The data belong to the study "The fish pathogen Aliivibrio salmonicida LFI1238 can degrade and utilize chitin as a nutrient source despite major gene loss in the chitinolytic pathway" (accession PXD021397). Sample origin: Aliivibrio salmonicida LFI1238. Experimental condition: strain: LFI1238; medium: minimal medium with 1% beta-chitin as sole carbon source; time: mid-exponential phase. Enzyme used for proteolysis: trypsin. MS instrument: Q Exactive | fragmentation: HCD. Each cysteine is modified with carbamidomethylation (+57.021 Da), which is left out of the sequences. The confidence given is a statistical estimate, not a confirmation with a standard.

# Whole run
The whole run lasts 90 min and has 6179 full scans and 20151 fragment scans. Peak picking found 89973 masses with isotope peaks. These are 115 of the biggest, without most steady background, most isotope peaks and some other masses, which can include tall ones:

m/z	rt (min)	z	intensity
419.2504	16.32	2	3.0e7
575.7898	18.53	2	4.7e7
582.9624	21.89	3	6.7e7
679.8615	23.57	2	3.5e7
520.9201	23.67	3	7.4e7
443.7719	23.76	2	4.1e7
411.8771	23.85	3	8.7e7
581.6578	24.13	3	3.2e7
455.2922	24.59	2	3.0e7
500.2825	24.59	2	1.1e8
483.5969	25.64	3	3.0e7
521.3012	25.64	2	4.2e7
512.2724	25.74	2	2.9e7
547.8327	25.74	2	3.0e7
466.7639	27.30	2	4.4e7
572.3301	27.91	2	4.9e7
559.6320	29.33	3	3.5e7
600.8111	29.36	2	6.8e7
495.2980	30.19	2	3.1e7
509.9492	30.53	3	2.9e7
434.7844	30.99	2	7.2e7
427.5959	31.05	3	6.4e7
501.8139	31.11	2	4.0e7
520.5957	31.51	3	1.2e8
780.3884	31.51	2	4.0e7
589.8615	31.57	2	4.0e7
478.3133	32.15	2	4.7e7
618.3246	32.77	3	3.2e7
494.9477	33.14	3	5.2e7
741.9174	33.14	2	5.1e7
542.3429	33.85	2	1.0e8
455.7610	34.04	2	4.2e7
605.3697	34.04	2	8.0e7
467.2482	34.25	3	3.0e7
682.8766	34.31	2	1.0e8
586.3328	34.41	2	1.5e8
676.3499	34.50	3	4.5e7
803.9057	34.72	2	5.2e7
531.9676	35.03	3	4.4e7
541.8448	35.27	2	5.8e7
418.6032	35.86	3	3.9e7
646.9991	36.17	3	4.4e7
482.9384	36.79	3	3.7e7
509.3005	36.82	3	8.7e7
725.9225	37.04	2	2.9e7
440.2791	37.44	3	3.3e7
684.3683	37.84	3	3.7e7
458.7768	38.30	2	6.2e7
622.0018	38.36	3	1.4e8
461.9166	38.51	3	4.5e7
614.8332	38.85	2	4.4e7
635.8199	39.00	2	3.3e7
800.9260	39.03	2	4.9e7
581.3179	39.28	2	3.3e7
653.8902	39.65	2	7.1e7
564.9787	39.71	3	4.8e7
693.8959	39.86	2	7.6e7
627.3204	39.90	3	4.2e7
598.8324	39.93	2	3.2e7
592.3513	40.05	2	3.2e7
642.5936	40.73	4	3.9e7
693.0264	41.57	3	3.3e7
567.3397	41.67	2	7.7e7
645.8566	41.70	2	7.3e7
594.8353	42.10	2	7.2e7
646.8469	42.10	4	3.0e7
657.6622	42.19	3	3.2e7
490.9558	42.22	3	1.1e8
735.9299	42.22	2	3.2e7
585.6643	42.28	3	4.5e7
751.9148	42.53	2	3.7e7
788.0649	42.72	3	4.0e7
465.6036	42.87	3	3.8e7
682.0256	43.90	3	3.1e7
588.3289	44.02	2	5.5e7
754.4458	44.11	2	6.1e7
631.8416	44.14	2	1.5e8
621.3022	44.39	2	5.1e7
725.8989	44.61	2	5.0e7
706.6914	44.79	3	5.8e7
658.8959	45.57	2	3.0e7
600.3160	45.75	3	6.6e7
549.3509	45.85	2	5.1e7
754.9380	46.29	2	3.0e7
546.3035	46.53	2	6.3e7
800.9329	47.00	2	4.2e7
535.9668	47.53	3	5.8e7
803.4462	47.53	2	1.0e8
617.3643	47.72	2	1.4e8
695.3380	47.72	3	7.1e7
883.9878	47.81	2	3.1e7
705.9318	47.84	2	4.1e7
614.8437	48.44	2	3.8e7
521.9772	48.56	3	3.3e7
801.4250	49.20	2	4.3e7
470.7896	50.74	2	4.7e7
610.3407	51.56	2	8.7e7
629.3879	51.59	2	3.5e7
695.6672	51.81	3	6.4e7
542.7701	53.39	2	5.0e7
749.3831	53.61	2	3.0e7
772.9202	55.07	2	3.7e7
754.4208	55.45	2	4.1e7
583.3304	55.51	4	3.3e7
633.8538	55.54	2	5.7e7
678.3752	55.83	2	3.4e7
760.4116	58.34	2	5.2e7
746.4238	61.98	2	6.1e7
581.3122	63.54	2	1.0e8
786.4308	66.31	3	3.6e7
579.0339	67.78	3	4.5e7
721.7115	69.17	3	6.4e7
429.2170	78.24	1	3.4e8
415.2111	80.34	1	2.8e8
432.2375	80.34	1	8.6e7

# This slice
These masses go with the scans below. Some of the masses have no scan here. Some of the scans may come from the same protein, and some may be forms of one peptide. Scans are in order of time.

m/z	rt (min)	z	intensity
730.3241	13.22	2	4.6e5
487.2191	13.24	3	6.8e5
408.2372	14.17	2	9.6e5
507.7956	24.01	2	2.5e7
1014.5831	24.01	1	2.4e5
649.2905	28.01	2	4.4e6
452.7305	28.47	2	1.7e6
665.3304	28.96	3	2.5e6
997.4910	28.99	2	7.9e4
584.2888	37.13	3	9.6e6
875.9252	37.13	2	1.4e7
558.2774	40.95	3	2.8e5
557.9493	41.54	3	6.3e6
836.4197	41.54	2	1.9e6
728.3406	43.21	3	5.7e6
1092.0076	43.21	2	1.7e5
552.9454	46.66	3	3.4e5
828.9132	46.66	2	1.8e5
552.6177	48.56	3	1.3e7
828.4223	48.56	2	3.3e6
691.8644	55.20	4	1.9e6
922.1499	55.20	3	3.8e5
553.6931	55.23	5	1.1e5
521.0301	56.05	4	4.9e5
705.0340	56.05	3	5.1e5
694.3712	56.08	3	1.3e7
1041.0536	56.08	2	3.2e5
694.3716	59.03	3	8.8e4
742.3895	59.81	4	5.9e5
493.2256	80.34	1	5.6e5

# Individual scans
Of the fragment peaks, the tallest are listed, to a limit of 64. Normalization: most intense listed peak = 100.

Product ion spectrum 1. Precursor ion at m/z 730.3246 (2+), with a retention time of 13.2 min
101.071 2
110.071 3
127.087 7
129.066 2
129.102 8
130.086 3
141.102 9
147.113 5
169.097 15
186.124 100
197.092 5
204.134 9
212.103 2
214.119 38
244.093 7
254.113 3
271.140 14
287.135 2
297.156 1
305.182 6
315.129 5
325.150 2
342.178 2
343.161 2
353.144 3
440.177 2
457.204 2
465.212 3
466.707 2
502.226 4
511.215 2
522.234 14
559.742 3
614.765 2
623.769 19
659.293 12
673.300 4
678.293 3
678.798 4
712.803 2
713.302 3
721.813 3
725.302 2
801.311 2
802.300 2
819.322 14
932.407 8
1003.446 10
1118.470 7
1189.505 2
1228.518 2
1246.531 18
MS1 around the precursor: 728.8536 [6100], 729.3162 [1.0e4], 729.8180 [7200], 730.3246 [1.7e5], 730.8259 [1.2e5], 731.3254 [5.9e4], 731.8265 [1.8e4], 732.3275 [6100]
Marked peaks:
y1 +K: 147.113
y2 +G: 204.134
y3 +T: 305.182
y4 +C: 465.212
y5 +G: 522.234
y6 +H: 659.293
y7 +C: 819.322
y8 +L: 932.407
y8(2+): 466.707
y9 +A: 1003.446
y9(2+): 502.226
y10 +D: 1118.470
y10(2+): 559.742
y11 +A: 1189.505
y12 +G: 1246.531
y12(2+): 623.769
y13(2+) +V: 673.300
b2 +NV: 214.119
b3 +G: 271.140
b4 +A: 342.178
b5 +D: 457.204
y1-H2O: 129.102
y1-NH3: 130.086
y7-H2O: 801.311
y7-NH3: 802.300
y12-H2O: 1228.518
y12-H2O(2+): 614.765
b2-NH3: 197.092
b3-NH3: 254.113
b4-NH3: 325.150
b5-NH3: 440.177
b6-NH3: 511.215
a2: 186.124
precursor-NH3(2+): 721.813
internal-GA-CO: 101.071
internal-GA: 129.066
internal-GAD: 244.093
internal-GADA: 315.129
internal-VGAD: 343.161
imm H: 110.071
First choice: NVGADALCHGCTGK
Certainty: 0.99
Other candidates: none
Protein: Argininosuccinate synthase (argG, B6EMN8)

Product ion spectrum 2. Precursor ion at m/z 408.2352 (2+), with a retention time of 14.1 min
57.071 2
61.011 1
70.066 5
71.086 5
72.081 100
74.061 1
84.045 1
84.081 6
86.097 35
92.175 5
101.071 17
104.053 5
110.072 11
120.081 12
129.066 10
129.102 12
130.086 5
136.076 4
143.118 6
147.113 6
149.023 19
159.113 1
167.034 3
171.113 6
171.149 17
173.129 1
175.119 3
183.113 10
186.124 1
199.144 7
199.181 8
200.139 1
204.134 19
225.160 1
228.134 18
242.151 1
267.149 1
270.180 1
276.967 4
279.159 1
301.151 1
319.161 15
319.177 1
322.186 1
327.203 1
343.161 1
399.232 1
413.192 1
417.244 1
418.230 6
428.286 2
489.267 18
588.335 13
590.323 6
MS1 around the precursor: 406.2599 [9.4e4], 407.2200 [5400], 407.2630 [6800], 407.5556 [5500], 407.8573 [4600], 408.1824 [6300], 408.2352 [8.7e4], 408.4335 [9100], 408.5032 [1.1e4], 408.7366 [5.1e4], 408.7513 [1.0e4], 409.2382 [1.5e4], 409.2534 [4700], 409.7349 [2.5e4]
Marked peaks:
y1 +K: 147.113
y2 +G: 204.134
y3 +D: 319.161
y4 +V: 418.230
y5 +A: 489.267
y6 +V: 588.335
b2 +GA: 129.066
b3 +V: 228.134
b4 +V: 327.203
y1-H2O: 129.102
y1-NH3: 130.086
y2-H2O: 186.124
y3-H2O: 301.151
a2: 101.071
a3: 200.139
precursor-H2O(2+): 399.232
internal-AV-CO: 143.118
internal-AV: 171.113
internal-VV-CO: 171.149
internal-VV: 199.144
internal-AVV: 270.180
internal-AVDG: 343.161
imm V: 72.081
imm K-NH3: 84.081
First choice: GAVVAVDGK
Certainty: 0.99
Other candidates: none
Protein: Argininosuccinate synthase (argG, B6EMN8)

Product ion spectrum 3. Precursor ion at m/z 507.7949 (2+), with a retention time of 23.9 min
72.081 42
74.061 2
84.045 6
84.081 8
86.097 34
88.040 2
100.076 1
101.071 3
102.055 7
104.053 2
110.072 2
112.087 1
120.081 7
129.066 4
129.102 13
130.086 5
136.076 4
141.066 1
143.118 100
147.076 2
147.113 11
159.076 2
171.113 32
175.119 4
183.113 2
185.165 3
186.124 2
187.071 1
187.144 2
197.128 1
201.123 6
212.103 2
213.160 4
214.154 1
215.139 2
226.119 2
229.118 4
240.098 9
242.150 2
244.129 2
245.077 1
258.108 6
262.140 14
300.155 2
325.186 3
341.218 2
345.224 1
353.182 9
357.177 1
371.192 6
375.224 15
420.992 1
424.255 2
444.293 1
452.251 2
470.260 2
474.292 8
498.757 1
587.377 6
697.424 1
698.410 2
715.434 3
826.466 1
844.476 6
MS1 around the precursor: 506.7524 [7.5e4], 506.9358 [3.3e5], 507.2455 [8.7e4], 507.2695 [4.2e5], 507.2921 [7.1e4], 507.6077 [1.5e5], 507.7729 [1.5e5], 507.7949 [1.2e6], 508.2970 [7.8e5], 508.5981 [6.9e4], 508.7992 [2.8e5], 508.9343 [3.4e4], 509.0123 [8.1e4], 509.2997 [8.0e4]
Marked peaks:
y1 +K: 147.113
y2 +D: 262.140
y3 +L: 375.224
y4 +V: 474.292
y5 +L: 587.377
y6 +Q: 715.434
y7 +E: 844.476
b2 +AV: 171.113
b3 +E: 300.155
y1-H2O: 129.102
y1-NH3: 130.086
y2-H2O: 244.129
y6-H2O: 697.424
y6-NH3: 698.410
y7-H2O: 826.466
a2: 143.118
internal-LV-CO: 185.165
internal-VE-CO: 201.123
internal-LV: 213.160
internal-QL-CO: 214.154
internal-VE: 229.118
internal-EQ-H2O: 240.098
internal-QL: 242.150
internal-EQ: 258.108
internal-QLV: 341.218
internal-EQL-H2O: 353.182
internal-VEQ: 357.177
internal-EQL: 371.192
internal-VEQL: 470.260
imm V: 72.081
imm E-H2O: 84.045
imm K-NH3: 84.081
imm L/I: 86.097
imm D: 88.040
imm Q: 101.071
imm E: 102.055
First choice: AVEQLVLDK
Certainty: 0.99
Other candidates: none
Protein: Argininosuccinate synthase (argG, B6EMN8)

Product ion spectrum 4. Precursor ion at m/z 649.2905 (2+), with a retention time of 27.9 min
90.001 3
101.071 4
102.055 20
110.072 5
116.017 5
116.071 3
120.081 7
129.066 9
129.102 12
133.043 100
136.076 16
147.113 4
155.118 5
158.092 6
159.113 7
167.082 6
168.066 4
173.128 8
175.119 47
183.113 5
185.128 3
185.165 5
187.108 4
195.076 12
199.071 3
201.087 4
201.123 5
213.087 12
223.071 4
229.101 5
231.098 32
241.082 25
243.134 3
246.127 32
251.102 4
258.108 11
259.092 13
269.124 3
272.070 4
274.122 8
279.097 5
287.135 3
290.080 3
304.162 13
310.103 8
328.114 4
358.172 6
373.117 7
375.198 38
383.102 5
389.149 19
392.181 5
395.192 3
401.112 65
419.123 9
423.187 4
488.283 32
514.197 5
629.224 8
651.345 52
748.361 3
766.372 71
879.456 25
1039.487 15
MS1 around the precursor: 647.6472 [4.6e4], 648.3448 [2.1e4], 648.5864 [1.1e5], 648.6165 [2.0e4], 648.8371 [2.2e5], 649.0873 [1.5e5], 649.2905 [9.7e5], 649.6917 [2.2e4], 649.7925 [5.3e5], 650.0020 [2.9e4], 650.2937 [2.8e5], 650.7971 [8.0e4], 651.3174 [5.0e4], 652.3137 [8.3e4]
Marked peaks:
y1 +R: 175.119
y2 +E: 304.162
y3 +A: 375.198
y4 +L: 488.283
y5 +Y: 651.345
y6 +D: 766.372
y7 +L: 879.456
y8 +C: 1039.487
b2 +EE: 259.092
b3 +C: 419.123
y1-NH3: 158.092
y2-NH3: 287.135
y3-NH3: 358.172
y6-H2O: 748.361
b2-H2O: 241.082
b3-H2O: 401.112
b4-H2O: 514.197
b5-H2O: 629.224
a1: 102.055
a2: 231.098
internal-LA: 185.128
internal-AE: 201.087
internal-CL-CO: 246.127
internal-DY-CO: 251.102
internal-EC-H2O: 272.070
internal-CL: 274.122
internal-DY: 279.097
internal-EC: 290.080
internal-CLD: 389.149
internal-LDY: 392.181
imm C(cam): 133.043
imm Y: 136.076
First choice: EECLDYLAER
Certainty: 0.99
Other candidates: none
Protein: Argininosuccinate synthase (argG, B6EMN8)

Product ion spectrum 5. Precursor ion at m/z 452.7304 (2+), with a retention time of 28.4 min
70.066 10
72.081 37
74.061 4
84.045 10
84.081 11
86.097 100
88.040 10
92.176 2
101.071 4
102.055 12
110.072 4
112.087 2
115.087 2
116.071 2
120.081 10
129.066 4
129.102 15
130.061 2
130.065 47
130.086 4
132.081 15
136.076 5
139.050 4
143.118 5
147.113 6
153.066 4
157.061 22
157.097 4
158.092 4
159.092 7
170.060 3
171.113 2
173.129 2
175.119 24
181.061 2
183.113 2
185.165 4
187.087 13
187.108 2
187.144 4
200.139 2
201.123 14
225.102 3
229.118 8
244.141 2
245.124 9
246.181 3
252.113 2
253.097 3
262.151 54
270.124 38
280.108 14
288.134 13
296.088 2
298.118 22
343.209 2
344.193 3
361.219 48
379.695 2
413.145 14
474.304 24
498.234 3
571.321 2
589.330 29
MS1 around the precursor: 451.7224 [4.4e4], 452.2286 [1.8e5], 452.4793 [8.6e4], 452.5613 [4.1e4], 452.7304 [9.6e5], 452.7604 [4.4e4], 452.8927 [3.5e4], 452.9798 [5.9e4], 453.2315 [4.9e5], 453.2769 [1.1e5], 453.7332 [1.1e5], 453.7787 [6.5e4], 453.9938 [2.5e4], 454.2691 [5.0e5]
Marked peaks:
y1 +R: 175.119
y2 +S: 262.151
y3 +V: 361.219
y4 +L: 474.304
y5 +D: 589.330
y1-NH3: 158.092
y2-H2O: 244.141
y2-NH3: 245.124
y3-H2O: 343.209
y3-NH3: 344.193
y5-H2O: 571.321
y6-NH3(2+): 379.695
b2-H2O: 298.118
b3-H2O: 413.145
a1: 102.055
a2: 288.134
internal-VS: 187.108
internal-DL-CO: 201.123
internal-DL: 229.118
imm V: 72.081
imm E-H2O: 84.045
imm L/I: 86.097
imm D: 88.040
imm R-NH3: 112.087
imm W: 159.092
First choice: EWDLVSR
Certainty: 0.99
Other candidates: none
Protein: Argininosuccinate synthase (argG, B6EMN8)

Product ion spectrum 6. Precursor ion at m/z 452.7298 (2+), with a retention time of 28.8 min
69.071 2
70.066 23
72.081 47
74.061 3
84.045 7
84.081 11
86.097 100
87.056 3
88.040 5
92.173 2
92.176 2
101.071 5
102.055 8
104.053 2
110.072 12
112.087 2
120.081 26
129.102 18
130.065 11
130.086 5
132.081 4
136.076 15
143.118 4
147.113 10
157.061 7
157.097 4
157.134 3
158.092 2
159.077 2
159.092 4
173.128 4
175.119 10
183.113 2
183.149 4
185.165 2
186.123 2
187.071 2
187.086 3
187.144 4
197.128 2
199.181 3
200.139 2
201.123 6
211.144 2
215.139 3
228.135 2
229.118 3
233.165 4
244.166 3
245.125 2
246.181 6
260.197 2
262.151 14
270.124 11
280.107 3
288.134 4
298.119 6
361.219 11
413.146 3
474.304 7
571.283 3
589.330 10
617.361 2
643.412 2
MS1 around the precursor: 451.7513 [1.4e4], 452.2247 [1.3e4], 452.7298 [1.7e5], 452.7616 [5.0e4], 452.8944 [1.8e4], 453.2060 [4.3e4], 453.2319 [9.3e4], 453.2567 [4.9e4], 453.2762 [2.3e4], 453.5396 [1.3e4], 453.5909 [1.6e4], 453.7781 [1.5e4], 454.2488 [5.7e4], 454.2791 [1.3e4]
Same precursor as scan 5 and at about the same time. The peaks in common include that scan's y1, y2, y3, y4 and y5.
Marked peaks:
y1 +R: 175.119
y2 +S: 262.151
y3 +V: 361.219
y4 +L: 474.304
y5 +D: 589.330
y1-NH3: 158.092
y2-NH3: 245.125
b2-H2O: 298.119
b3-H2O: 413.146
a1: 102.055
a2: 288.134
internal-DL-CO: 201.123
internal-DL: 229.118
imm V: 72.081
imm E-H2O: 84.045
imm L/I: 86.097
imm D: 88.040
imm R-NH3: 112.087
imm W: 159.092
First choice: EWDLVSR
Certainty: 0.99
Other candidates: none
Protein: Argininosuccinate synthase (argG, B6EMN8)

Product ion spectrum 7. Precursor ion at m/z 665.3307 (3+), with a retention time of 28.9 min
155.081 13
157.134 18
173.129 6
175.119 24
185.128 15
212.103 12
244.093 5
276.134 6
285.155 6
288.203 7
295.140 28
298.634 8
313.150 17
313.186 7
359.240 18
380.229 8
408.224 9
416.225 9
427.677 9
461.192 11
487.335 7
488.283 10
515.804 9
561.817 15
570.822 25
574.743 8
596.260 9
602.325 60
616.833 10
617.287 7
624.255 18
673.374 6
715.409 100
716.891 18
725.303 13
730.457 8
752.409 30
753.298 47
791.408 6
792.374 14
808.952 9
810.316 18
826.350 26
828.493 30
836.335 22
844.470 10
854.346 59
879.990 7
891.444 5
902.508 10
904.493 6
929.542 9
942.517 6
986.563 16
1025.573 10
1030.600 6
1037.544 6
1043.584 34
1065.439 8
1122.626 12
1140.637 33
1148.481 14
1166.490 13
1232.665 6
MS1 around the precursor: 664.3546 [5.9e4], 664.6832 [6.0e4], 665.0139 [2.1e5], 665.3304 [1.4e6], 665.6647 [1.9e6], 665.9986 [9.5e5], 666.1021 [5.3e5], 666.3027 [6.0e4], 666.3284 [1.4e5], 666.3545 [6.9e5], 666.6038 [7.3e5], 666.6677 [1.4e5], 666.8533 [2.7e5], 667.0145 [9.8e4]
Marked peaks:
y1 +R: 175.119
y2 +L: 288.203
y3 +A: 359.240
y4 +E: 488.283
y5 +N: 602.325
y6 +I: 715.409
y7 +I: 828.493
y8 +T: 929.542
y9 +G: 986.563
y10 +G: 1043.584
y11 +P: 1140.637
y11(2+): 570.822
b4: 461.192
b5 +Y: 624.255
b6 +E: 753.298
b7 +T: 854.346
b7(2+): 427.677
b10 +PGG: 1065.439
b11 +T: 1166.490
y10-H2O: 1025.573
y11-H2O: 1122.626
y11-H2O(2+): 561.817
b7-H2O: 836.335
b11-H2O: 1148.481
b11-H2O(2+): 574.743
a5: 596.260
a6: 725.303
a7: 826.350
internal-PG: 155.081
internal-AL-CO: 157.134
internal-AL: 185.128
internal-PGG: 212.103
internal-NE: 244.093
internal-TPGG: 313.150
First choice: SRGCYETPGGTIINEALR
Certainty: 0.99
Other candidates: none
Protein: Argininosuccinate synthase (argG, B6EMN8)

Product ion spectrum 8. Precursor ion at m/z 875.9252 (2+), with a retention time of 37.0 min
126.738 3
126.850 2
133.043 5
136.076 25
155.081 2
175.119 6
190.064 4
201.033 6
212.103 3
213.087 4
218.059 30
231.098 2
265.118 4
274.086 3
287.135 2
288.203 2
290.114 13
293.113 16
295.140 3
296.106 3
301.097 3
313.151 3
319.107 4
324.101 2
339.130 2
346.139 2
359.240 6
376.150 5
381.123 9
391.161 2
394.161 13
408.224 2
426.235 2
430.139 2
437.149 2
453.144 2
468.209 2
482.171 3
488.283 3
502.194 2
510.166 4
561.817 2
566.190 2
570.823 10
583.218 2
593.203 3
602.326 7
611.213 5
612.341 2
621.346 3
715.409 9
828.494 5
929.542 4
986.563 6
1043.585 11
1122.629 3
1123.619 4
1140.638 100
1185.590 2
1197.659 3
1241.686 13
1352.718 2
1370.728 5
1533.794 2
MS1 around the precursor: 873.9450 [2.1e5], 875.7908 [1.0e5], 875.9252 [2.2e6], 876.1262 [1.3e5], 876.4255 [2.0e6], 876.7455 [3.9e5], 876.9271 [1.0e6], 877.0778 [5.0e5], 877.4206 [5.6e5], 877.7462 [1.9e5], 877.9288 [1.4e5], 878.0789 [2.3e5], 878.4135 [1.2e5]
Relative to scan 7, the neutral mass is about 243.13 Da lighter. Shared peaks include that scan's y5, y6, y7, y8, y9, y10, y11 and y11(2+). Shifted by that mass: that scan's b4 to 218.059 (b2 here), b5 to 381.123 (b3 here), b6 to 510.166 (b4 here), b7 to 611.213 (b5 here).
Marked peaks:
y1 +R: 175.119
y2 +L: 288.203
y3 +A: 359.240
y4 +E: 488.283
y5 +N: 602.326
y6 +I: 715.409
y7 +I: 828.494
y8 +T: 929.542
y9 +G: 986.563
y10 +G: 1043.585
y11 +P: 1140.638
y11(2+): 570.823
y12 +T: 1241.686
y12(2+): 621.346
y13 +E: 1370.728
y14 +Y: 1533.794
b2 +GC: 218.059
b3 +Y: 381.123
b4 +E: 510.166
b5 +T: 611.213
y11-H2O: 1122.629
y11-NH3: 1123.619
y11-H2O(2+): 561.817
y12-H2O(2+): 612.341
y13-H2O: 1352.718
b5-H2O: 593.203
a2: 190.064
a4: 482.171
a5: 583.218
internal-PG: 155.081
internal-PGG: 212.103
internal-ET-H2O: 213.087
internal-ET: 231.098
internal-YE-CO: 265.118
internal-YE: 293.113
internal-CY-CO: 296.106
internal-TPGG: 313.151
internal-CY: 324.101
internal-YET-H2O: 376.150
internal-YET: 394.161
internal-PGGTI: 426.235
internal-CYE: 453.144
imm C(cam): 133.043
imm Y: 136.076
First choice: GCYETPGGTIINEALR
Certainty: 0.99
Other candidates: none
Protein: Argininosuccinate synthase (argG, B6EMN8)

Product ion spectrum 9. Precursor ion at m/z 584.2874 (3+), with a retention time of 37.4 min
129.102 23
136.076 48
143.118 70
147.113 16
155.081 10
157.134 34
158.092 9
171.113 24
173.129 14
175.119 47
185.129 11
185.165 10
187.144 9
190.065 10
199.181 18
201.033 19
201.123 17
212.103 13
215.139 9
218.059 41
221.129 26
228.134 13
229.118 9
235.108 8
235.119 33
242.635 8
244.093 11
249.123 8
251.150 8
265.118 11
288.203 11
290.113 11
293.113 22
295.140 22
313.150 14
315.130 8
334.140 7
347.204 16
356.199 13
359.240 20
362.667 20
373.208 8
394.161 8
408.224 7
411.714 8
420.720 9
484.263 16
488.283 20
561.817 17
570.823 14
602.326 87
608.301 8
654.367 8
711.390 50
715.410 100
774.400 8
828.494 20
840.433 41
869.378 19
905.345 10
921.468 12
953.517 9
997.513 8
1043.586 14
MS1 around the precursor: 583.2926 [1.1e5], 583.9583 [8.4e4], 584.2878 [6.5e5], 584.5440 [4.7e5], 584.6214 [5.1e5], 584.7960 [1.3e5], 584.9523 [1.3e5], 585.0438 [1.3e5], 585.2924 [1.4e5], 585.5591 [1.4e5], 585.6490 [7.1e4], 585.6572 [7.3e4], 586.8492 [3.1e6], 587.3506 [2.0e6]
Same neutral mass as scan 8, at another charge and at about the same time. Recurring here: scan 8's y2, y3, y4, y5, y6, y7, y10 and y11(2+).
Marked peaks:
y1 +R: 175.119
y2 +L: 288.203
y3 +A: 359.240
y4 +E: 488.283
y5 +N: 602.326
y6 +I: 715.410
y7 +I: 828.494
y10 +GGT: 1043.586
y11(2+) +P: 570.823
b2 +GC: 218.059
y1-NH3: 158.092
y11-H2O(2+): 561.817
b9-H2O: 905.345
a2: 190.065
internal-PGG: 212.103
internal-TPGG: 313.150
internal-NEA: 315.130
internal-YET: 394.161
imm Y: 136.076
First choice: GCYETPGGTIINEALR
Certainty: 0.99
Other candidates: none
Protein: Argininosuccinate synthase (argG, B6EMN8)

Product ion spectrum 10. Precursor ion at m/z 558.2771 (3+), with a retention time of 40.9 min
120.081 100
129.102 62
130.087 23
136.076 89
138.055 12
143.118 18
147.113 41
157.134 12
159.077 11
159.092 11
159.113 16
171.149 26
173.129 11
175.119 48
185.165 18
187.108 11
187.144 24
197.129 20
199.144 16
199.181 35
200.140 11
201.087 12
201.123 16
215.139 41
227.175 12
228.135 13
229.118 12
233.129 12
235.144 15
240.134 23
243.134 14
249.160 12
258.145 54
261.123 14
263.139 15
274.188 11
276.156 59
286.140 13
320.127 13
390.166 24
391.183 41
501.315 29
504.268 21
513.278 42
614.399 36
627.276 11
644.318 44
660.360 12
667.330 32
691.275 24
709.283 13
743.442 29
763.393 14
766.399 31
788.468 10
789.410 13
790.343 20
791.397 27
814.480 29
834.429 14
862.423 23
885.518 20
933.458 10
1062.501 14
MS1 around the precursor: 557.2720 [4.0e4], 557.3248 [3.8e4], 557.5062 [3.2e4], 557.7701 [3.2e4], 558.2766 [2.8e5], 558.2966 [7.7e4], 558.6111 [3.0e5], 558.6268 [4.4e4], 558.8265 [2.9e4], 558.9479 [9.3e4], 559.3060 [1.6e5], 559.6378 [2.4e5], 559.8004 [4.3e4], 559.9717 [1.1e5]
Marked peaks:
y1 +K: 147.113
y2 +E: 276.156
y3 +N[+0.9840]: 391.183
y4 +L: 504.268
y5 +Y: 667.330
y6 +V: 766.399
b3 +AM[+15.9949]T: 320.127
b6 +PYE: 709.283
y1-H2O: 129.102
y1-NH3: 130.087
y2-H2O: 258.145
b6-H2O: 691.275
b7-H2O: 790.343
internal-PYE: 390.166
imm Y: 136.076
First choice: AM[+15.9949]TPYEVVVYLN[+0.9840]EK
Certainty: 0.99
Other candidates: none
Protein: Argininosuccinate synthase (argG, B6EMN8)

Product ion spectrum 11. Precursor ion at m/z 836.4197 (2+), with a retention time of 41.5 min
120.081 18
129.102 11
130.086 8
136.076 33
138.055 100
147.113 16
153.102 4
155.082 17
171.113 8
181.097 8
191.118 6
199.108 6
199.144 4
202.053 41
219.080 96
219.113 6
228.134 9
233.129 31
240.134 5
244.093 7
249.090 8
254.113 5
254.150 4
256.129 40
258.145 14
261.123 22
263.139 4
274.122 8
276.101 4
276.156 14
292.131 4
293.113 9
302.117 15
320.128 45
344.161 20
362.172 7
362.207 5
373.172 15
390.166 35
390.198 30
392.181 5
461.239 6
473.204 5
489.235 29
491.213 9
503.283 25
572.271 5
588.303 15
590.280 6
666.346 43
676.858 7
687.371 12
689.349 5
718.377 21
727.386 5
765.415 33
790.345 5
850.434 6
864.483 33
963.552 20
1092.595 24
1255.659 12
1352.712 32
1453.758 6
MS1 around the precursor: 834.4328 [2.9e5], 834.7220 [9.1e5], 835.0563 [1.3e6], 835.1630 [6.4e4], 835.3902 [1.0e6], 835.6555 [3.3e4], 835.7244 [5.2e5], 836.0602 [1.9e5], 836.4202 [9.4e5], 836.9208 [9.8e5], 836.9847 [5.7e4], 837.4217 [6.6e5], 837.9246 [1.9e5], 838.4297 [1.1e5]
Against scan 10, this peptide measures about 0.98 Da lighter. Shared peaks include that scan's b3, y1 and y2. Shifted by that mass: that scan's y3 to 390.198, y4 to 503.283, y5 to 666.346, y6 to 765.415.
Marked peaks:
y1 +K: 147.113
y2 +E: 276.156
y3 +N: 390.198
y4 +L: 503.283
y5 +Y: 666.346
y6 +V: 765.415
y7 +V: 864.483
y8 +V: 963.552
y9 +E: 1092.595
y10 +Y: 1255.659
y11 +P: 1352.712
y11(2+): 676.858
y12 +T: 1453.758
y12(2+): 727.386
b2 +AM[+15.9949]: 219.080
b3 +T: 320.128
y1-H2O: 129.102
y1-NH3: 130.086
y2-H2O: 258.145
y3-NH3: 373.172
y12-H2O(2+): 718.377
b2-CH4SO: 155.082
b3-CH4SO: 256.129
b3-H2O: 302.117
b7-H2O: 790.345
a3: 292.131
internal-TP-CO: 171.113
internal-TP-H2O: 181.097
internal-TP: 199.108
internal-VV: 199.144
internal-LN: 228.134
internal-PY-CO: 233.129
internal-NE: 244.093
internal-M[+15.9949]T: 249.090
internal-PY: 261.123
internal-VY: 263.139
internal-YE: 293.113
internal-TPY-H2O: 344.161
internal-TPY: 362.172
internal-VVY: 362.207
internal-PYE: 390.166
internal-YEV: 392.181
internal-PYEV: 489.235
internal-TPYE: 491.213
internal-PYEVV: 588.303
internal-PYEVVV: 687.371
imm Y: 136.076
First choice: AM[+15.9949]TPYEVVVYLNEK
Certainty: 0.99
Other candidates: none
Protein: Argininosuccinate synthase (argG, B6EMN8)

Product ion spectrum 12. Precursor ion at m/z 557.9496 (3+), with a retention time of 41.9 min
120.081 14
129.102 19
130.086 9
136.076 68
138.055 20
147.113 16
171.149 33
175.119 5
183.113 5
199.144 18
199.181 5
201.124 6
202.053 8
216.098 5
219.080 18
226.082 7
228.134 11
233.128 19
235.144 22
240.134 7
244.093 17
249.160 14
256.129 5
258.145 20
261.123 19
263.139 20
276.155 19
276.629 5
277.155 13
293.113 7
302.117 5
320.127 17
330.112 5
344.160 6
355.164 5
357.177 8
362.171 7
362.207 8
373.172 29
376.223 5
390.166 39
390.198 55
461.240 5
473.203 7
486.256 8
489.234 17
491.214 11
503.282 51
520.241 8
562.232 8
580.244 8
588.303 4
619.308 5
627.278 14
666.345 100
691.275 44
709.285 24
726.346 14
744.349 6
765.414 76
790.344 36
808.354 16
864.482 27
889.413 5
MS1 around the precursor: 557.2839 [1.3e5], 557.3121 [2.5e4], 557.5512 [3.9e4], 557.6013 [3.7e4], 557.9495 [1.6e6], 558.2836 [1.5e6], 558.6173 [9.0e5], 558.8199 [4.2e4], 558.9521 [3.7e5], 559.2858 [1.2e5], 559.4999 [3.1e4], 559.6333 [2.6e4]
The same neutral mass as scan 11, at another charge and at about the same time. Recurring here: scan 11's b3, y1, y2, y3, y4, y5, y6 and y7.
Marked peaks:
y1 +K: 147.113
y2 +E: 276.155
y3 +N: 390.198
y4 +L: 503.282
y5 +Y: 666.345
y6 +V: 765.414
y7 +V: 864.482
b2 +AM[+15.9949]: 219.080
b3 +T: 320.127
b5 +PY: 580.244
b6 +E: 709.285
b7 +V: 808.354
y1-H2O: 129.102
y1-NH3: 130.086
y2-H2O: 258.145
y3-NH3: 373.172
y4-NH3: 486.256
b3-CH4SO: 256.129
b3-H2O: 302.117
b5-H2O: 562.232
b6-H2O: 691.275
b7-H2O: 790.344
b8-H2O: 889.413
internal-VV-CO: 171.149
internal-VV: 199.144
internal-NE-CO: 216.098
internal-NE-H2O: 226.082
internal-LN: 228.134
internal-PY-CO: 233.128
internal-VY-CO: 235.144
internal-NE: 244.093
internal-YL-CO: 249.160
internal-PY: 261.123
internal-VY: 263.139
internal-YL: 277.155
internal-YE: 293.113
internal-TPY-H2O: 344.160
internal-LNE: 357.177
internal-TPY: 362.171
internal-VVY: 362.207
internal-VYL: 376.223
internal-PYE: 390.166
internal-PYEV: 489.234
internal-TPYE: 491.214
internal-YLNE: 520.241
internal-PYEVV: 588.303
imm Y: 136.076
First choice: AM[+15.9949]TPYEVVVYLNEK
Certainty: 0.99
Other candidates: none
Protein: Argininosuccinate synthase (argG, B6EMN8)

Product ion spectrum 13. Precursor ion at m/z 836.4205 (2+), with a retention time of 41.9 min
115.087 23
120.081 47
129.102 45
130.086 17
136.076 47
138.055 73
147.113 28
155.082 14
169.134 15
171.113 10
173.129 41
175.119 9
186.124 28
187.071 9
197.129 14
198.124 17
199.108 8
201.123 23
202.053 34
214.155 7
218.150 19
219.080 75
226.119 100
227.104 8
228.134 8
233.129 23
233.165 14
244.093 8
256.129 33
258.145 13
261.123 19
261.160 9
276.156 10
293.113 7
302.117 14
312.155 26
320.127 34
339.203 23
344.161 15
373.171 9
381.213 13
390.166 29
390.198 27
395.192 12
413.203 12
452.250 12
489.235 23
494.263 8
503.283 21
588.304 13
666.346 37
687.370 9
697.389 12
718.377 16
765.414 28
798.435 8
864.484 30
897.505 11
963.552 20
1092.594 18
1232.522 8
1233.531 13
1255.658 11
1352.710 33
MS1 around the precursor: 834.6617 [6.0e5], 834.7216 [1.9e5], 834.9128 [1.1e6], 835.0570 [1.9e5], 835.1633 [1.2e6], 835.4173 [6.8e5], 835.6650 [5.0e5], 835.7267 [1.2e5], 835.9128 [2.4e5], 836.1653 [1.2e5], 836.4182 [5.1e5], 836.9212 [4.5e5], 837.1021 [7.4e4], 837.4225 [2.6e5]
The same neutral mass as scan 12, at another charge and at about the same time. The peaks in common include that scan's b3, y1, y2, y3, y4, y5, y6 and y7.
Marked peaks:
y1 +K: 147.113
y2 +E: 276.156
y3 +N: 390.198
y4 +L: 503.283
y5 +Y: 666.346
y6 +V: 765.414
y7 +V: 864.484
y8 +V: 963.552
y9 +E: 1092.594
y10 +Y: 1255.658
y11 +P: 1352.710
b2 +AM[+15.9949]: 219.080
b3 +T: 320.127
y1-H2O: 129.102
y1-NH3: 130.086
y2-H2O: 258.145
y3-NH3: 373.171
y12-H2O(2+): 718.377
b2-CH4SO: 155.082
b3-CH4SO: 256.129
b3-H2O: 302.117
internal-PYE: 390.166
internal-PYEV: 489.235
internal-PYEVV: 588.304
internal-PYEVVV: 687.370
imm Y: 136.076
First choice: AM[+15.9949]TPYEVVVYLNEK
Certainty: 0.99
Other candidates: none
Protein: Argininosuccinate synthase (argG, B6EMN8)

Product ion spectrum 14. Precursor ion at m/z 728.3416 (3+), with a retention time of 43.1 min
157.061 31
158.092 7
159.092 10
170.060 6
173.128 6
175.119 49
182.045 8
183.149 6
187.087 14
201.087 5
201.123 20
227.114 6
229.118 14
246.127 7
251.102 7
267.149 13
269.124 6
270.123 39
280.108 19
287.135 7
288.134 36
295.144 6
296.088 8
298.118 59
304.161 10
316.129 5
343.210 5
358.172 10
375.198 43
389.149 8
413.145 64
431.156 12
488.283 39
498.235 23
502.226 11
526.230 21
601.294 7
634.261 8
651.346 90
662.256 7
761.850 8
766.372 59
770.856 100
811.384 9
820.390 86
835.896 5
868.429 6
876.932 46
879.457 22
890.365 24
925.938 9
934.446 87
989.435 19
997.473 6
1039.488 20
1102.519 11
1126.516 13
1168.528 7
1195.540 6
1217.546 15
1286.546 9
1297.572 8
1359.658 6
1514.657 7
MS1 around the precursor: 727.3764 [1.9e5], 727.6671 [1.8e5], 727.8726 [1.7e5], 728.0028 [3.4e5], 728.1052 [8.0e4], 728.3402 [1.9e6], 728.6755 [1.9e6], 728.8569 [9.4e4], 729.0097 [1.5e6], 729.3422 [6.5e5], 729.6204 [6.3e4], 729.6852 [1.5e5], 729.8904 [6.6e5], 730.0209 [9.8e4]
Relative to scan 4, the neutral mass is about 885.44 Da heavier. Recurring here: that scan's y1, y2, y3, y4, y5, y6, y7 and y8.
Marked peaks:
y1 +R: 175.119
y2 +E: 304.161
y3 +A: 375.198
y4 +L: 488.283
y5 +Y: 651.346
y6 +D: 766.372
y7 +L: 879.457
y8 +C: 1039.488
y9 +E: 1168.528
y10 +E: 1297.572
y12(2+) +SR: 770.856
y13(2+) +V: 820.390
y14(2+) +L: 876.932
y15(2+) +D: 934.446
b2 +EW: 316.129
b3 +D: 431.156
y1-NH3: 158.092
y2-NH3: 287.135
y3-NH3: 358.172
y12-H2O(2+): 761.850
y13-H2O(2+): 811.384
y15-NH3(2+): 925.938
b2-H2O: 298.118
b3-H2O: 413.145
b4-H2O: 526.230
b7-H2O: 868.429
b8-H2O: 997.473
b9-H2O: 1126.516
b10-H2O: 1286.546
b12-H2O: 1514.657
a2: 288.134
internal-AE: 201.087
internal-DL-CO: 201.123
internal-DL: 229.118
internal-VSR: 343.210
internal-CLD: 389.149
internal-SREE: 502.226
imm W: 159.092
First choice: EWDLVSREECLDYLAER
Certainty: 0.99
Other candidates: none
Protein: Argininosuccinate synthase (argG, B6EMN8)

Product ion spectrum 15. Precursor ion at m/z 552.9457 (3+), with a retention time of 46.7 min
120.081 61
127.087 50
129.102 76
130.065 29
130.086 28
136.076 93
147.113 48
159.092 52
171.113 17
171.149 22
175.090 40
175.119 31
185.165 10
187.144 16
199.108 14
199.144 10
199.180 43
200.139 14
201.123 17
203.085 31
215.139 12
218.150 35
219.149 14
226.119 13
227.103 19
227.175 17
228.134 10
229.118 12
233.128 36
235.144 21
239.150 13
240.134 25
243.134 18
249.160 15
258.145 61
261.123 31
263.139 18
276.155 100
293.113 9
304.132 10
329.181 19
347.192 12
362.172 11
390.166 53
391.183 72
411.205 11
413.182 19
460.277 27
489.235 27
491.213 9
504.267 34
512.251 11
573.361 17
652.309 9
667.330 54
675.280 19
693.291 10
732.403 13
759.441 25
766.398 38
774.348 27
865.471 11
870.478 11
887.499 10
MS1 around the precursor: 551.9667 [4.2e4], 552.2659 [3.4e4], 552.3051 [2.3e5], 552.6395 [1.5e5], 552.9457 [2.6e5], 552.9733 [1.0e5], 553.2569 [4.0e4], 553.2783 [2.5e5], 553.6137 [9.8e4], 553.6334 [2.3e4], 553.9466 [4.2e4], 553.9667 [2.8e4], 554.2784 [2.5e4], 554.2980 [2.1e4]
Compared with scan 10, this peptide measures about 15.99 Da lighter. The peaks in common include that scan's y1, y2, y3, y4, y5 and y6. Moved by the same mass: scan 10's b3 to 304.132, b6 to 693.291.
Marked peaks:
y1 +K: 147.113
y2 +E: 276.155
y3 +N[+0.9840]: 391.183
y4 +L: 504.267
y5 +Y: 667.330
y6 +V: 766.398
y7 +V: 865.471
b2 +AM: 203.085
b3 +T: 304.132
b6 +PYE: 693.291
y1-H2O: 129.102
y1-NH3: 130.086
y2-H2O: 258.145
b6-H2O: 675.280
b7-H2O: 774.348
a2: 175.090
internal-TPY: 362.172
internal-PYE: 390.166
internal-PYEV: 489.235
internal-TPYE: 491.213
imm Y: 136.076
First choice: AMTPYEVVVYLN[+0.9840]EK
Certainty: 0.99
Other candidates: none
Protein: Argininosuccinate synthase (argG, B6EMN8)

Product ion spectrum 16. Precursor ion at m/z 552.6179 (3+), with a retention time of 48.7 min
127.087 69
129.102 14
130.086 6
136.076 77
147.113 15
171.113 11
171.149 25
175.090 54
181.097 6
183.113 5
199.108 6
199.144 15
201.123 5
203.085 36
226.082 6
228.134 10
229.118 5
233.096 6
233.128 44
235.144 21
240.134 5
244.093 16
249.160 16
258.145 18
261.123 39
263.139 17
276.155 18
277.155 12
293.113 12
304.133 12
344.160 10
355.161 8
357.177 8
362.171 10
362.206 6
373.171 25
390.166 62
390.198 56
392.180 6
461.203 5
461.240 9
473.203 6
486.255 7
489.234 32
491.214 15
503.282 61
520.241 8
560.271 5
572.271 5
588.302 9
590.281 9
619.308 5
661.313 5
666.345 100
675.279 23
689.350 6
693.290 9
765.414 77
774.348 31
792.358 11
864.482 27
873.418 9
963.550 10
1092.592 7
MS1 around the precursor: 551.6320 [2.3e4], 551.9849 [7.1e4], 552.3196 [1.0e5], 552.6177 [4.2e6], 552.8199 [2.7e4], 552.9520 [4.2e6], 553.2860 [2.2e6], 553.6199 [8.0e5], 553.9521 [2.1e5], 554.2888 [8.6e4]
Compared with scan 15, this peptide measures about 0.98 Da lighter. Shared peaks include scan 15's b2, b3, b6, y1 and y2. Shifted by that mass: that scan's y3 to 390.198, y4 to 503.282, y5 to 666.345, y6 to 765.414, y7 to 864.482.
Marked peaks:
y1 +K: 147.113
y2 +E: 276.155
y3 +N: 390.198
y4 +L: 503.282
y5 +Y: 666.345
y6 +V: 765.414
y7 +V: 864.482
y8 +V: 963.550
y9 +E: 1092.592
b2 +AM: 203.085
b3 +T: 304.133
b6 +PYE: 693.290
b7 +V: 792.358
y1-H2O: 129.102
y1-NH3: 130.086
y2-H2O: 258.145
y3-NH3: 373.171
y4-NH3: 486.255
b6-H2O: 675.279
b7-H2O: 774.348
b8-H2O: 873.418
a2: 175.090
internal-TP-CO: 171.113
internal-VV-CO: 171.149
internal-TP-H2O: 181.097
internal-TP: 199.108
internal-VV: 199.144
internal-EV-CO: 201.123
internal-NE-H2O: 226.082
internal-LN: 228.134
internal-EV: 229.118
internal-MT: 233.096
internal-PY-CO: 233.128
internal-VY-CO: 235.144
internal-NE: 244.093
internal-YL-CO: 249.160
internal-PY: 261.123
internal-VY: 263.139
internal-YL: 277.155
internal-YE: 293.113
internal-TPY-H2O: 344.160
internal-LNE: 357.177
internal-TPY: 362.171
internal-VVY: 362.206
internal-PYE: 390.166
internal-YEV: 392.180
internal-PYEV: 489.234
internal-TPYE: 491.214
internal-YLNE: 520.241
internal-PYEVV: 588.302
imm Y: 136.076
First choice: AMTPYEVVVYLNEK
Certainty: 0.99
Other candidates: none
Protein: Argininosuccinate synthase (argG, B6EMN8)

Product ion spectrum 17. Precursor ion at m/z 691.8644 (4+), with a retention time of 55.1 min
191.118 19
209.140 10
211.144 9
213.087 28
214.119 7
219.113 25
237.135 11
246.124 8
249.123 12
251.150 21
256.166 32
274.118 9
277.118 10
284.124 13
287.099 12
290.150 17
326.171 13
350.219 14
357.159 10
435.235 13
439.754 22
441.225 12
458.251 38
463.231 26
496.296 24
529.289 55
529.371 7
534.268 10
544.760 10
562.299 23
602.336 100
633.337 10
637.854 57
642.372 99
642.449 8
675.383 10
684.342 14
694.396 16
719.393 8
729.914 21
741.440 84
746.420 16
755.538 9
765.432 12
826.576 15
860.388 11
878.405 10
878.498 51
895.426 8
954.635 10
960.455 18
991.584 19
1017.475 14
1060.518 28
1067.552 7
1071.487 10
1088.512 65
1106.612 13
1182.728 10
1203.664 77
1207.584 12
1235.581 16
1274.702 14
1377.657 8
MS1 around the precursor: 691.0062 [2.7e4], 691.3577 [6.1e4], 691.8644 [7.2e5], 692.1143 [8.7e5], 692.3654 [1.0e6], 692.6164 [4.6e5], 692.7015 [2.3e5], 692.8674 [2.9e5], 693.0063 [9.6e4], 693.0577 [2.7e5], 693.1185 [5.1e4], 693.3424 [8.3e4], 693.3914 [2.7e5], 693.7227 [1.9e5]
Marked peaks:
y3 +PWR: 458.251
y4 +A: 529.289
y5 +I: 642.372
y6 +V: 741.440
y7 +H: 878.498
y7(2+): 439.754
y8 +L: 991.584
y8(2+): 496.296
y9 +D: 1106.612
y10 +P: 1203.664
y10(2+): 602.336
y11 +A: 1274.702
y11(2+): 637.854
y12(2+) +L: 694.396
y13(2+) +A: 729.914
y14(2+) +A: 765.432
b3 +GND: 287.099
b6 +QIR: 684.342
b8 +FE: 960.455
b9 +G: 1017.475
b10 +A: 1088.512
b10(2+): 544.760
b11 +F: 1235.581
b13 +AA: 1377.657
y3-NH3: 441.225
b10-NH3: 1071.487
a10: 1060.518
a11: 1207.584
internal-AF-CO: 191.118
internal-HV-CO: 209.140
internal-PD: 213.087
internal-AF: 219.113
internal-HV: 237.135
internal-FE-CO: 249.123
internal-LH: 251.150
internal-AAL: 256.166
internal-FE: 277.118
internal-APD: 284.124
internal-AFA: 290.150
internal-PDL: 326.171
internal-LHV: 350.219
internal-PDLH: 463.231
internal-PDLHV: 562.299
internal-PDLHVI: 675.383
First choice: GNDQIRFEGAFAALAPDLHVIAPWR
Certainty: 0.99
Other candidates: none
Protein: Argininosuccinate synthase (argG, B6EMN8)

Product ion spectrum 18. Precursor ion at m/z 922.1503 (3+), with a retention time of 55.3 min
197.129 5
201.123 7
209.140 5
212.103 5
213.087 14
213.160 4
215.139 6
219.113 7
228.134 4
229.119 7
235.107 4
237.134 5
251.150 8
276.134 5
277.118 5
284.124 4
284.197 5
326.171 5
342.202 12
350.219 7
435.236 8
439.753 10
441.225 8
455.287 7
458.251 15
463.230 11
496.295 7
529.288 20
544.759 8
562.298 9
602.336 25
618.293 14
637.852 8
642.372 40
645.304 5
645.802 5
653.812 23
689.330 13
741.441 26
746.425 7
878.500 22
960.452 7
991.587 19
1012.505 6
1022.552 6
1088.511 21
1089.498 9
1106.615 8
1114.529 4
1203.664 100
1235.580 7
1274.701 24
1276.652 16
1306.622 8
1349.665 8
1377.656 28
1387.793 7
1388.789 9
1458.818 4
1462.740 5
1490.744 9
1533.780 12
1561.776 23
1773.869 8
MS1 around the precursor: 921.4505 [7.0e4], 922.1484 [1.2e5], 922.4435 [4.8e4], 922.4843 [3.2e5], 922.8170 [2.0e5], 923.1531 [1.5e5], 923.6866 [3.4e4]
The same neutral mass as scan 17, in a different charge state and at about the same time. The peaks in common include that scan's y7(2+), y8, y8(2+), y9, y10, y10(2+), y11 and y11(2+).
Marked peaks:
y3 +PWR: 458.251
y4 +A: 529.288
y5 +I: 642.372
y6 +V: 741.441
y7 +H: 878.500
y7(2+): 439.753
y8 +L: 991.587
y8(2+): 496.295
y9 +D: 1106.615
y10 +P: 1203.664
y10(2+): 602.336
y11 +A: 1274.701
y11(2+): 637.852
y12 +L: 1387.793
y13 +A: 1458.818
b8: 960.452
b10 +GA: 1088.511
b10(2+): 544.759
b11 +F: 1235.580
b11(2+): 618.293
b12 +A: 1306.622
b12(2+): 653.812
b13 +A: 1377.656
b13(2+): 689.330
b14 +L: 1490.744
b15 +A: 1561.776
b17 +PD: 1773.869
b19(2+) +LH: 1012.505
y3-NH3: 441.225
b12-NH3(2+): 645.304
a13: 1349.665
a14: 1462.740
a15: 1533.780
internal-DL-CO: 201.123
internal-HV-CO: 209.140
internal-PD: 213.087
internal-VI: 213.160
internal-AF: 219.113
internal-DL: 229.119
internal-HV: 237.134
internal-LH: 251.150
internal-GAF: 276.134
internal-FE: 277.118
internal-APD: 284.124
internal-VIA: 284.197
internal-PDL: 326.171
internal-LHV: 350.219
internal-PDLH: 463.230
internal-PDLHV: 562.298
b12-NH3(2+) iso1: 645.802
y12 iso1: 1388.789
First choice: GNDQIRFEGAFAALAPDLHVIAPWR
Certainty: 0.99
Other candidates: none
Protein: Argininosuccinate synthase (argG, B6EMN8)

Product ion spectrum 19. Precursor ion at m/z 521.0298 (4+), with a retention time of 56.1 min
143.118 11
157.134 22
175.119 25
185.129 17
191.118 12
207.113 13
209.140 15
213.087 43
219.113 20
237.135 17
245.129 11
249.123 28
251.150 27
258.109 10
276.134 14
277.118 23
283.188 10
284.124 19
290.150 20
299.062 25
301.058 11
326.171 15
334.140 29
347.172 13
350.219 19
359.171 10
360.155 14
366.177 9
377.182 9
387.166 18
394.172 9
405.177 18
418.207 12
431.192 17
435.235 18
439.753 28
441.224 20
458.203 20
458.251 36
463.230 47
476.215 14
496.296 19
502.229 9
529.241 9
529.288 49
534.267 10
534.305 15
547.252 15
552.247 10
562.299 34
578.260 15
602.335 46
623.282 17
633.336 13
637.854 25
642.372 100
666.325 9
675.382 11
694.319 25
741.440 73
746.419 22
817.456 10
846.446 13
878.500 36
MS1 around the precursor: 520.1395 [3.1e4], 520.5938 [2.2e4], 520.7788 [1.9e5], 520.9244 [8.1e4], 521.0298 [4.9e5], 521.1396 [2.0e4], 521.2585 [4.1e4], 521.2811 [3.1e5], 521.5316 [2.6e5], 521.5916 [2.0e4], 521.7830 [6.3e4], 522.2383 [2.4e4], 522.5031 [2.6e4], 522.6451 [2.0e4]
Relative to scan 17, the neutral mass is about 683.34 Da lighter. Shared peaks include scan 17's y4, y5, y6, y7, y7(2+), y8(2+), y10(2+) and y11(2+). Moved by the same mass: that scan's b8 to 277.118 (b2 here), b9 to 334.140 (b3 here), b10 to 405.177 (b4 here), b11 to 552.247 (b5 here), b13 to 694.319 (b7 here).
Marked peaks:
y1 +R: 175.119
y3 +PW: 458.251
y4 +A: 529.288
y5 +I: 642.372
y6 +V: 741.440
y7 +H: 878.500
y7(2+): 439.753
y8(2+) +L: 496.296
y10(2+) +PD: 602.335
y11(2+) +A: 637.854
b2 +FE: 277.118
b3 +G: 334.140
b4 +A: 405.177
b5 +F: 552.247
b6 +A: 623.282
b7 +A: 694.319
y3-NH3: 441.224
b4-H2O: 387.166
a2: 249.123
a4: 377.182
a7: 666.325
internal-AL-CO: 157.134
internal-AL: 185.129
internal-AF-CO: 191.118
internal-HV-CO: 209.140
internal-PD: 213.087
internal-AF: 219.113
internal-HV: 237.135
internal-LH: 251.150
internal-EGA: 258.109
internal-GAF: 276.134
internal-APD: 284.124
internal-AFA: 290.150
internal-PDL: 326.171
internal-GAFA: 347.172
internal-LHV: 350.219
internal-DLH: 366.177
internal-PDLH: 463.230
internal-PDLHV: 562.299
internal-PDLHVI: 675.382
First choice: FEGAFAALAPDLHVIAPWR
Certainty: 0.99
Other candidates: none
Protein: Argininosuccinate synthase (argG, B6EMN8)

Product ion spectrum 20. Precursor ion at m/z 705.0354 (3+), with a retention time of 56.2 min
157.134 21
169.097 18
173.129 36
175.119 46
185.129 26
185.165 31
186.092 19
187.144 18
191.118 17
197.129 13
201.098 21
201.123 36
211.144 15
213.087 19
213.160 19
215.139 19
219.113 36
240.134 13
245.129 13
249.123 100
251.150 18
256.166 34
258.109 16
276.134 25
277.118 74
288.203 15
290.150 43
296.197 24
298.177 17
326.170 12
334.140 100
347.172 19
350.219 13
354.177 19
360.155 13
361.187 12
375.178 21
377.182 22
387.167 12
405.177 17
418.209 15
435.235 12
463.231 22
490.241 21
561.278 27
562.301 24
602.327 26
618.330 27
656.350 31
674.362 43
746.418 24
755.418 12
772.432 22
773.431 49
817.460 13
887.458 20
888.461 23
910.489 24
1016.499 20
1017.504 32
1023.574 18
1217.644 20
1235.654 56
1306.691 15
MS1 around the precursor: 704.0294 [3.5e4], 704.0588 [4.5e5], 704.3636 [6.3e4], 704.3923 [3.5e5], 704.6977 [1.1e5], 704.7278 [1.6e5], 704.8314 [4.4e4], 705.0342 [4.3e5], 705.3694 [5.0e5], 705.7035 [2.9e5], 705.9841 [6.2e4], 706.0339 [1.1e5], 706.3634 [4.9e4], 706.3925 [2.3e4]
Relative to scan 19, the neutral mass is about 31.99 Da heavier. Recurring here: that scan's b2, b3, b4 and y1. Shifted by that mass: that scan's y3 to 490.241, y4 to 561.278, y5 to 674.362, y6 to 773.431, y7 to 910.489.
Marked peaks:
y1 +R: 175.119
y3 +PW[+31.9898]: 490.241
y4 +A: 561.278
y5 +I: 674.362
y6 +V: 773.431
y7 +H: 910.489
y8 +L: 1023.574
y10 +PD: 1235.654
y10(2+): 618.330
y11 +A: 1306.691
b2 +FE: 277.118
b3 +G: 334.140
b4 +A: 405.177
y2-H2O: 375.178
y10-H2O: 1217.644
b4-H2O: 387.167
a2: 249.123
a4: 377.182
internal-AL-CO: 157.134
internal-AP: 169.097
internal-AL: 185.129
internal-VI-CO: 185.165
internal-AF-CO: 191.118
internal-PD: 213.087
internal-VI: 213.160
internal-AF: 219.113
internal-LH: 251.150
internal-AAL: 256.166
internal-EGA: 258.109
internal-GAF: 276.134
internal-AFA: 290.150
internal-PDL: 326.170
internal-GAFA: 347.172
internal-LHV: 350.219
internal-AFAA: 361.187
internal-PDLH: 463.231
internal-PDLHV: 562.301
First choice: FEGAFAALAPDLHVIAPW[+31.9898]R
Certainty: 0.90
Other candidates: none
Protein: Argininosuccinate synthase (argG, B6EMN8)

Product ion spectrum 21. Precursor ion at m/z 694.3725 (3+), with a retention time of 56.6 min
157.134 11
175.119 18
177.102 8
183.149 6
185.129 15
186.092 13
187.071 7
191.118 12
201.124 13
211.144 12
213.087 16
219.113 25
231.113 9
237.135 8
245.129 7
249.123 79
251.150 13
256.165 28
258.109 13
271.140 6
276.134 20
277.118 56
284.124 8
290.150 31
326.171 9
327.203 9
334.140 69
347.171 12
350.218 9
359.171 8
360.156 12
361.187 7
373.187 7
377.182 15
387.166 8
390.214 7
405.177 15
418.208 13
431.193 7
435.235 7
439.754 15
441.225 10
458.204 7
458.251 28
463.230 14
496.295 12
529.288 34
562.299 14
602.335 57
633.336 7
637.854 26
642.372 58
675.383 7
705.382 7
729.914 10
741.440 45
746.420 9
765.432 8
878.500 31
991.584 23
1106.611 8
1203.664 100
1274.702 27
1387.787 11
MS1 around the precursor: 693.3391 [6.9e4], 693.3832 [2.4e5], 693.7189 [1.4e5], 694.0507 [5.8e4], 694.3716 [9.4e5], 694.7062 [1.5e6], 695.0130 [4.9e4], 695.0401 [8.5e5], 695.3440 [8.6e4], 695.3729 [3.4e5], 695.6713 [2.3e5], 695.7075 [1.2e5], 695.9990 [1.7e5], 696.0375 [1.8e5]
Same neutral mass as scan 19, in a different charge state. Shared peaks include that scan's y4, y5, y6, y7, y7(2+), y8(2+), y10(2+) and y11(2+).
Marked peaks:
y1 +R: 175.119
y3 +PW: 458.251
y4 +A: 529.288
y5 +I: 642.372
y6 +V: 741.440
y7 +H: 878.500
y7(2+): 439.754
y8 +L: 991.584
y8(2+): 496.295
y9 +D: 1106.611
y10 +P: 1203.664
y10(2+): 602.335
y11 +A: 1274.702
y11(2+): 637.854
y12 +L: 1387.787
y13(2+) +A: 729.914
y14(2+) +A: 765.432
b2 +FE: 277.118
b3 +G: 334.140
b4 +A: 405.177
y3-NH3: 441.225
b4-H2O: 387.166
a2: 249.123
a4: 377.182
internal-AL-CO: 157.134
internal-AL: 185.129
internal-EG: 187.071
internal-AF-CO: 191.118
internal-PD: 213.087
internal-AF: 219.113
internal-HV: 237.135
internal-LH: 251.150
internal-AAL: 256.165
internal-EGA: 258.109
internal-GAF: 276.134
internal-APD: 284.124
internal-AFA: 290.150
internal-PDL: 326.171
internal-AALA: 327.203
internal-GAFA: 347.171
internal-LHV: 350.218
internal-AFAA: 361.187
internal-PDLH: 463.230
internal-PDLHV: 562.299
internal-PDLHVI: 675.383
First choice: FEGAFAALAPDLHVIAPWR
Certainty: 0.99
Other candidates: none
Protein: Argininosuccinate synthase (argG, B6EMN8)

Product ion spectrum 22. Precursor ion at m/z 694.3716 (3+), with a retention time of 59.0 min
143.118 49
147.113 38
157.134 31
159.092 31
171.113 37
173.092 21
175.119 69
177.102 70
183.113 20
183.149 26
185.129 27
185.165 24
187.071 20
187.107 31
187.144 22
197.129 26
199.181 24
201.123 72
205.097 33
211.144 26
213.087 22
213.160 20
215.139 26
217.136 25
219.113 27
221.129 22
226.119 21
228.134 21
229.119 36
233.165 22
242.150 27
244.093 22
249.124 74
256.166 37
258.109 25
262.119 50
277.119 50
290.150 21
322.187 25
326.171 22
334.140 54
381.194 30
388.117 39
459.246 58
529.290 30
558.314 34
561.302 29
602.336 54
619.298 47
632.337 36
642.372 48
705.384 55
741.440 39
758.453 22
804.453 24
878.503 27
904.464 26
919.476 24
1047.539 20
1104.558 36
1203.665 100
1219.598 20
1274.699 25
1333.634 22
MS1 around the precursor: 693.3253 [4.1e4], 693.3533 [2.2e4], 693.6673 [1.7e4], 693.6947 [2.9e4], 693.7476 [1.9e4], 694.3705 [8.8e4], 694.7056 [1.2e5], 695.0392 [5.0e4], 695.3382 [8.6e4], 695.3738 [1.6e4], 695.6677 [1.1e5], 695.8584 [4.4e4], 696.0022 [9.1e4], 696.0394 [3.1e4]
The same precursor as scan 21, but 2 min later. Recurring here: scan 21's y1, y4, y5, y6, y7, y10, y10(2+) and y11.
Marked peaks:
y1 +R: 175.119
y4 +APW: 529.290
y5 +I: 642.372
y6 +V: 741.440
y7 +H: 878.503
y10 +PDL: 1203.665
y10(2+): 602.336
y11 +A: 1274.699
b2 +FE: 277.119
b3 +G: 334.140
a2: 249.124
internal-AAL: 256.166
internal-EGA: 258.109
internal-AFA: 290.150
internal-PDL: 326.171
imm W: 159.092
First choice: FEGAFAALAPDLHVIAPWR
Certainty: 0.99
Other candidates: none
Protein: Argininosuccinate synthase (argG, B6EMN8)

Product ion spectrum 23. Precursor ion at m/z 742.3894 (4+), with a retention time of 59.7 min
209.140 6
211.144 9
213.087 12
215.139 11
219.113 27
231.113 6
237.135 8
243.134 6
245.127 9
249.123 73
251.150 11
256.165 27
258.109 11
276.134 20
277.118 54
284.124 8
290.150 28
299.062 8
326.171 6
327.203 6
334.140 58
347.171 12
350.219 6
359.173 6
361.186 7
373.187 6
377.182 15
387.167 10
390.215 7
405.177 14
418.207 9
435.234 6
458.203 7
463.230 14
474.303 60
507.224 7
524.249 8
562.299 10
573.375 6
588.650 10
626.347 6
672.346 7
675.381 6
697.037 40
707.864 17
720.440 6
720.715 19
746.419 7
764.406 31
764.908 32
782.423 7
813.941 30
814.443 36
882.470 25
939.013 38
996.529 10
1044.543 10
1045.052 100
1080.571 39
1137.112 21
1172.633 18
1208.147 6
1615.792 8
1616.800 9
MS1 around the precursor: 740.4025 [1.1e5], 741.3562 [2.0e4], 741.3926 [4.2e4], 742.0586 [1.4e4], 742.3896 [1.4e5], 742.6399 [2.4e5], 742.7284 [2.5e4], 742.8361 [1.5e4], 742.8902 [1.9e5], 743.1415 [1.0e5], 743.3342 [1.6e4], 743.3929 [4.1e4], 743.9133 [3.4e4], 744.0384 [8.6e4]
Relative to scan 21, the neutral mass is about 885.43 Da heavier. Shared peaks include scan 21's b2, b3 and b4. Moved by the same mass, divided by the ion's charge: that scan's y7(2+) to 882.470 (y14(2+) here), y8(2+) to 939.013 (y15(2+) here), y10(2+) to 1045.052 (y17(2+) here), y11(2+) to 1080.571 (y18(2+) here), y13(2+) to 1172.633 (y20(2+) here).
Marked peaks:
y4: 474.303
y10(2+): 672.346
y11(2+) +A: 707.864
y12(2+) +I: 764.406
y13(2+) +V: 813.941
y14(2+) +H: 882.470
y14(3+): 588.650
y15(2+) +L: 939.013
y15(3+): 626.347
y16(2+) +D: 996.529
y17(2+) +P: 1045.052
y17(3+): 697.037
y18(2+) +A: 1080.571
y18(3+): 720.715
y19(2+) +L: 1137.112
y20(2+) +A: 1172.633
y21(2+) +A: 1208.147
b2 +FE: 277.118
b3 +G: 334.140
b4 +A: 405.177
y2-NH3: 245.127
b4-H2O: 387.167
a2: 249.123
a4: 377.182
internal-HV-CO: 209.140
internal-PD: 213.087
internal-AF: 219.113
internal-HV: 237.135
internal-LH: 251.150
internal-AAL: 256.165
internal-EGA: 258.109
internal-GAF: 276.134
internal-APD: 284.124
internal-AFA: 290.150
internal-PDL: 326.171
internal-AALA: 327.203
internal-GAFA: 347.171
internal-LHV: 350.219
internal-AFAA: 361.186
internal-PDLH: 463.230
internal-PDLHV: 562.299
internal-PDLHVI: 675.381
y12(2+) iso1: 764.908
y13(2+) iso1: 814.443
First choice: FEGAFAALAPDLHVIAPWREWDLVSR
Certainty: 0.99
Other candidates: none
Protein: Argininosuccinate synthase (argG, B6EMN8)

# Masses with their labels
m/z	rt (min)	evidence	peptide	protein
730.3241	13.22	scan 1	NVGADALCHGCTGK	argG
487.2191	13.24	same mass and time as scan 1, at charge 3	NVGADALCHGCTGK	argG
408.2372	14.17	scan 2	GAVVAVDGK	argG
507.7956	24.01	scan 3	AVEQLVLDK	argG
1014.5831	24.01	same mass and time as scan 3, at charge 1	AVEQLVLDK	argG
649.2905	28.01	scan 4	EECLDYLAER	argG
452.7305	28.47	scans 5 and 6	EWDLVSR	argG
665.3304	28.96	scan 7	SRGCYETPGGTIINEALR	argG
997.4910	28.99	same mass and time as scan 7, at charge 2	SRGCYETPGGTIINEALR	argG
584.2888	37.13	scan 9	GCYETPGGTIINEALR	argG
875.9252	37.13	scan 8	GCYETPGGTIINEALR	argG
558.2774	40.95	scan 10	AM[+15.9949]TPYEVVVYLN[+0.9840]EK	argG
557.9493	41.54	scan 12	AM[+15.9949]TPYEVVVYLNEK	argG
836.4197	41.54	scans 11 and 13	AM[+15.9949]TPYEVVVYLNEK	argG
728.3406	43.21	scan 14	EWDLVSREECLDYLAER	argG
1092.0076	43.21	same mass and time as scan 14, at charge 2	EWDLVSREECLDYLAER	argG
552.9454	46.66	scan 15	AMTPYEVVVYLN[+0.9840]EK	argG
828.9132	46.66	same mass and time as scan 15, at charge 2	AMTPYEVVVYLN[+0.9840]EK	argG
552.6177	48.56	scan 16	AMTPYEVVVYLNEK	argG
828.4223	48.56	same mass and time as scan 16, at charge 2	AMTPYEVVVYLNEK	argG
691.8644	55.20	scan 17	GNDQIRFEGAFAALAPDLHVIAPWR	argG
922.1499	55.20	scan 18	GNDQIRFEGAFAALAPDLHVIAPWR	argG
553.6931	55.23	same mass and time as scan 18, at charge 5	GNDQIRFEGAFAALAPDLHVIAPWR	argG
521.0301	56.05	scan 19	FEGAFAALAPDLHVIAPWR	argG
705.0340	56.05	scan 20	FEGAFAALAPDLHVIAPW[+31.9898]R	argG
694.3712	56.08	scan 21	FEGAFAALAPDLHVIAPWR	argG
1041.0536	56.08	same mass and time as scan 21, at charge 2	FEGAFAALAPDLHVIAPWR	argG
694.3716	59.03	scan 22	FEGAFAALAPDLHVIAPWR	argG
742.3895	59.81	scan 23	FEGAFAALAPDLHVIAPWREWDLVSR	argG
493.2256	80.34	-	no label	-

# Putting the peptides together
- Scans 1, 2, 3, 4, 5, 6, 7, 8, 9, 10, 11, 12, 13, 14, 15, 16, 17, 18, 19, 20, 21, 22 and 23: 12 peptides of Argininosuccinate synthase (argG, B6EMN8). These scans cover residues 113-168, 231-253 and 274-300 of its 403 residues.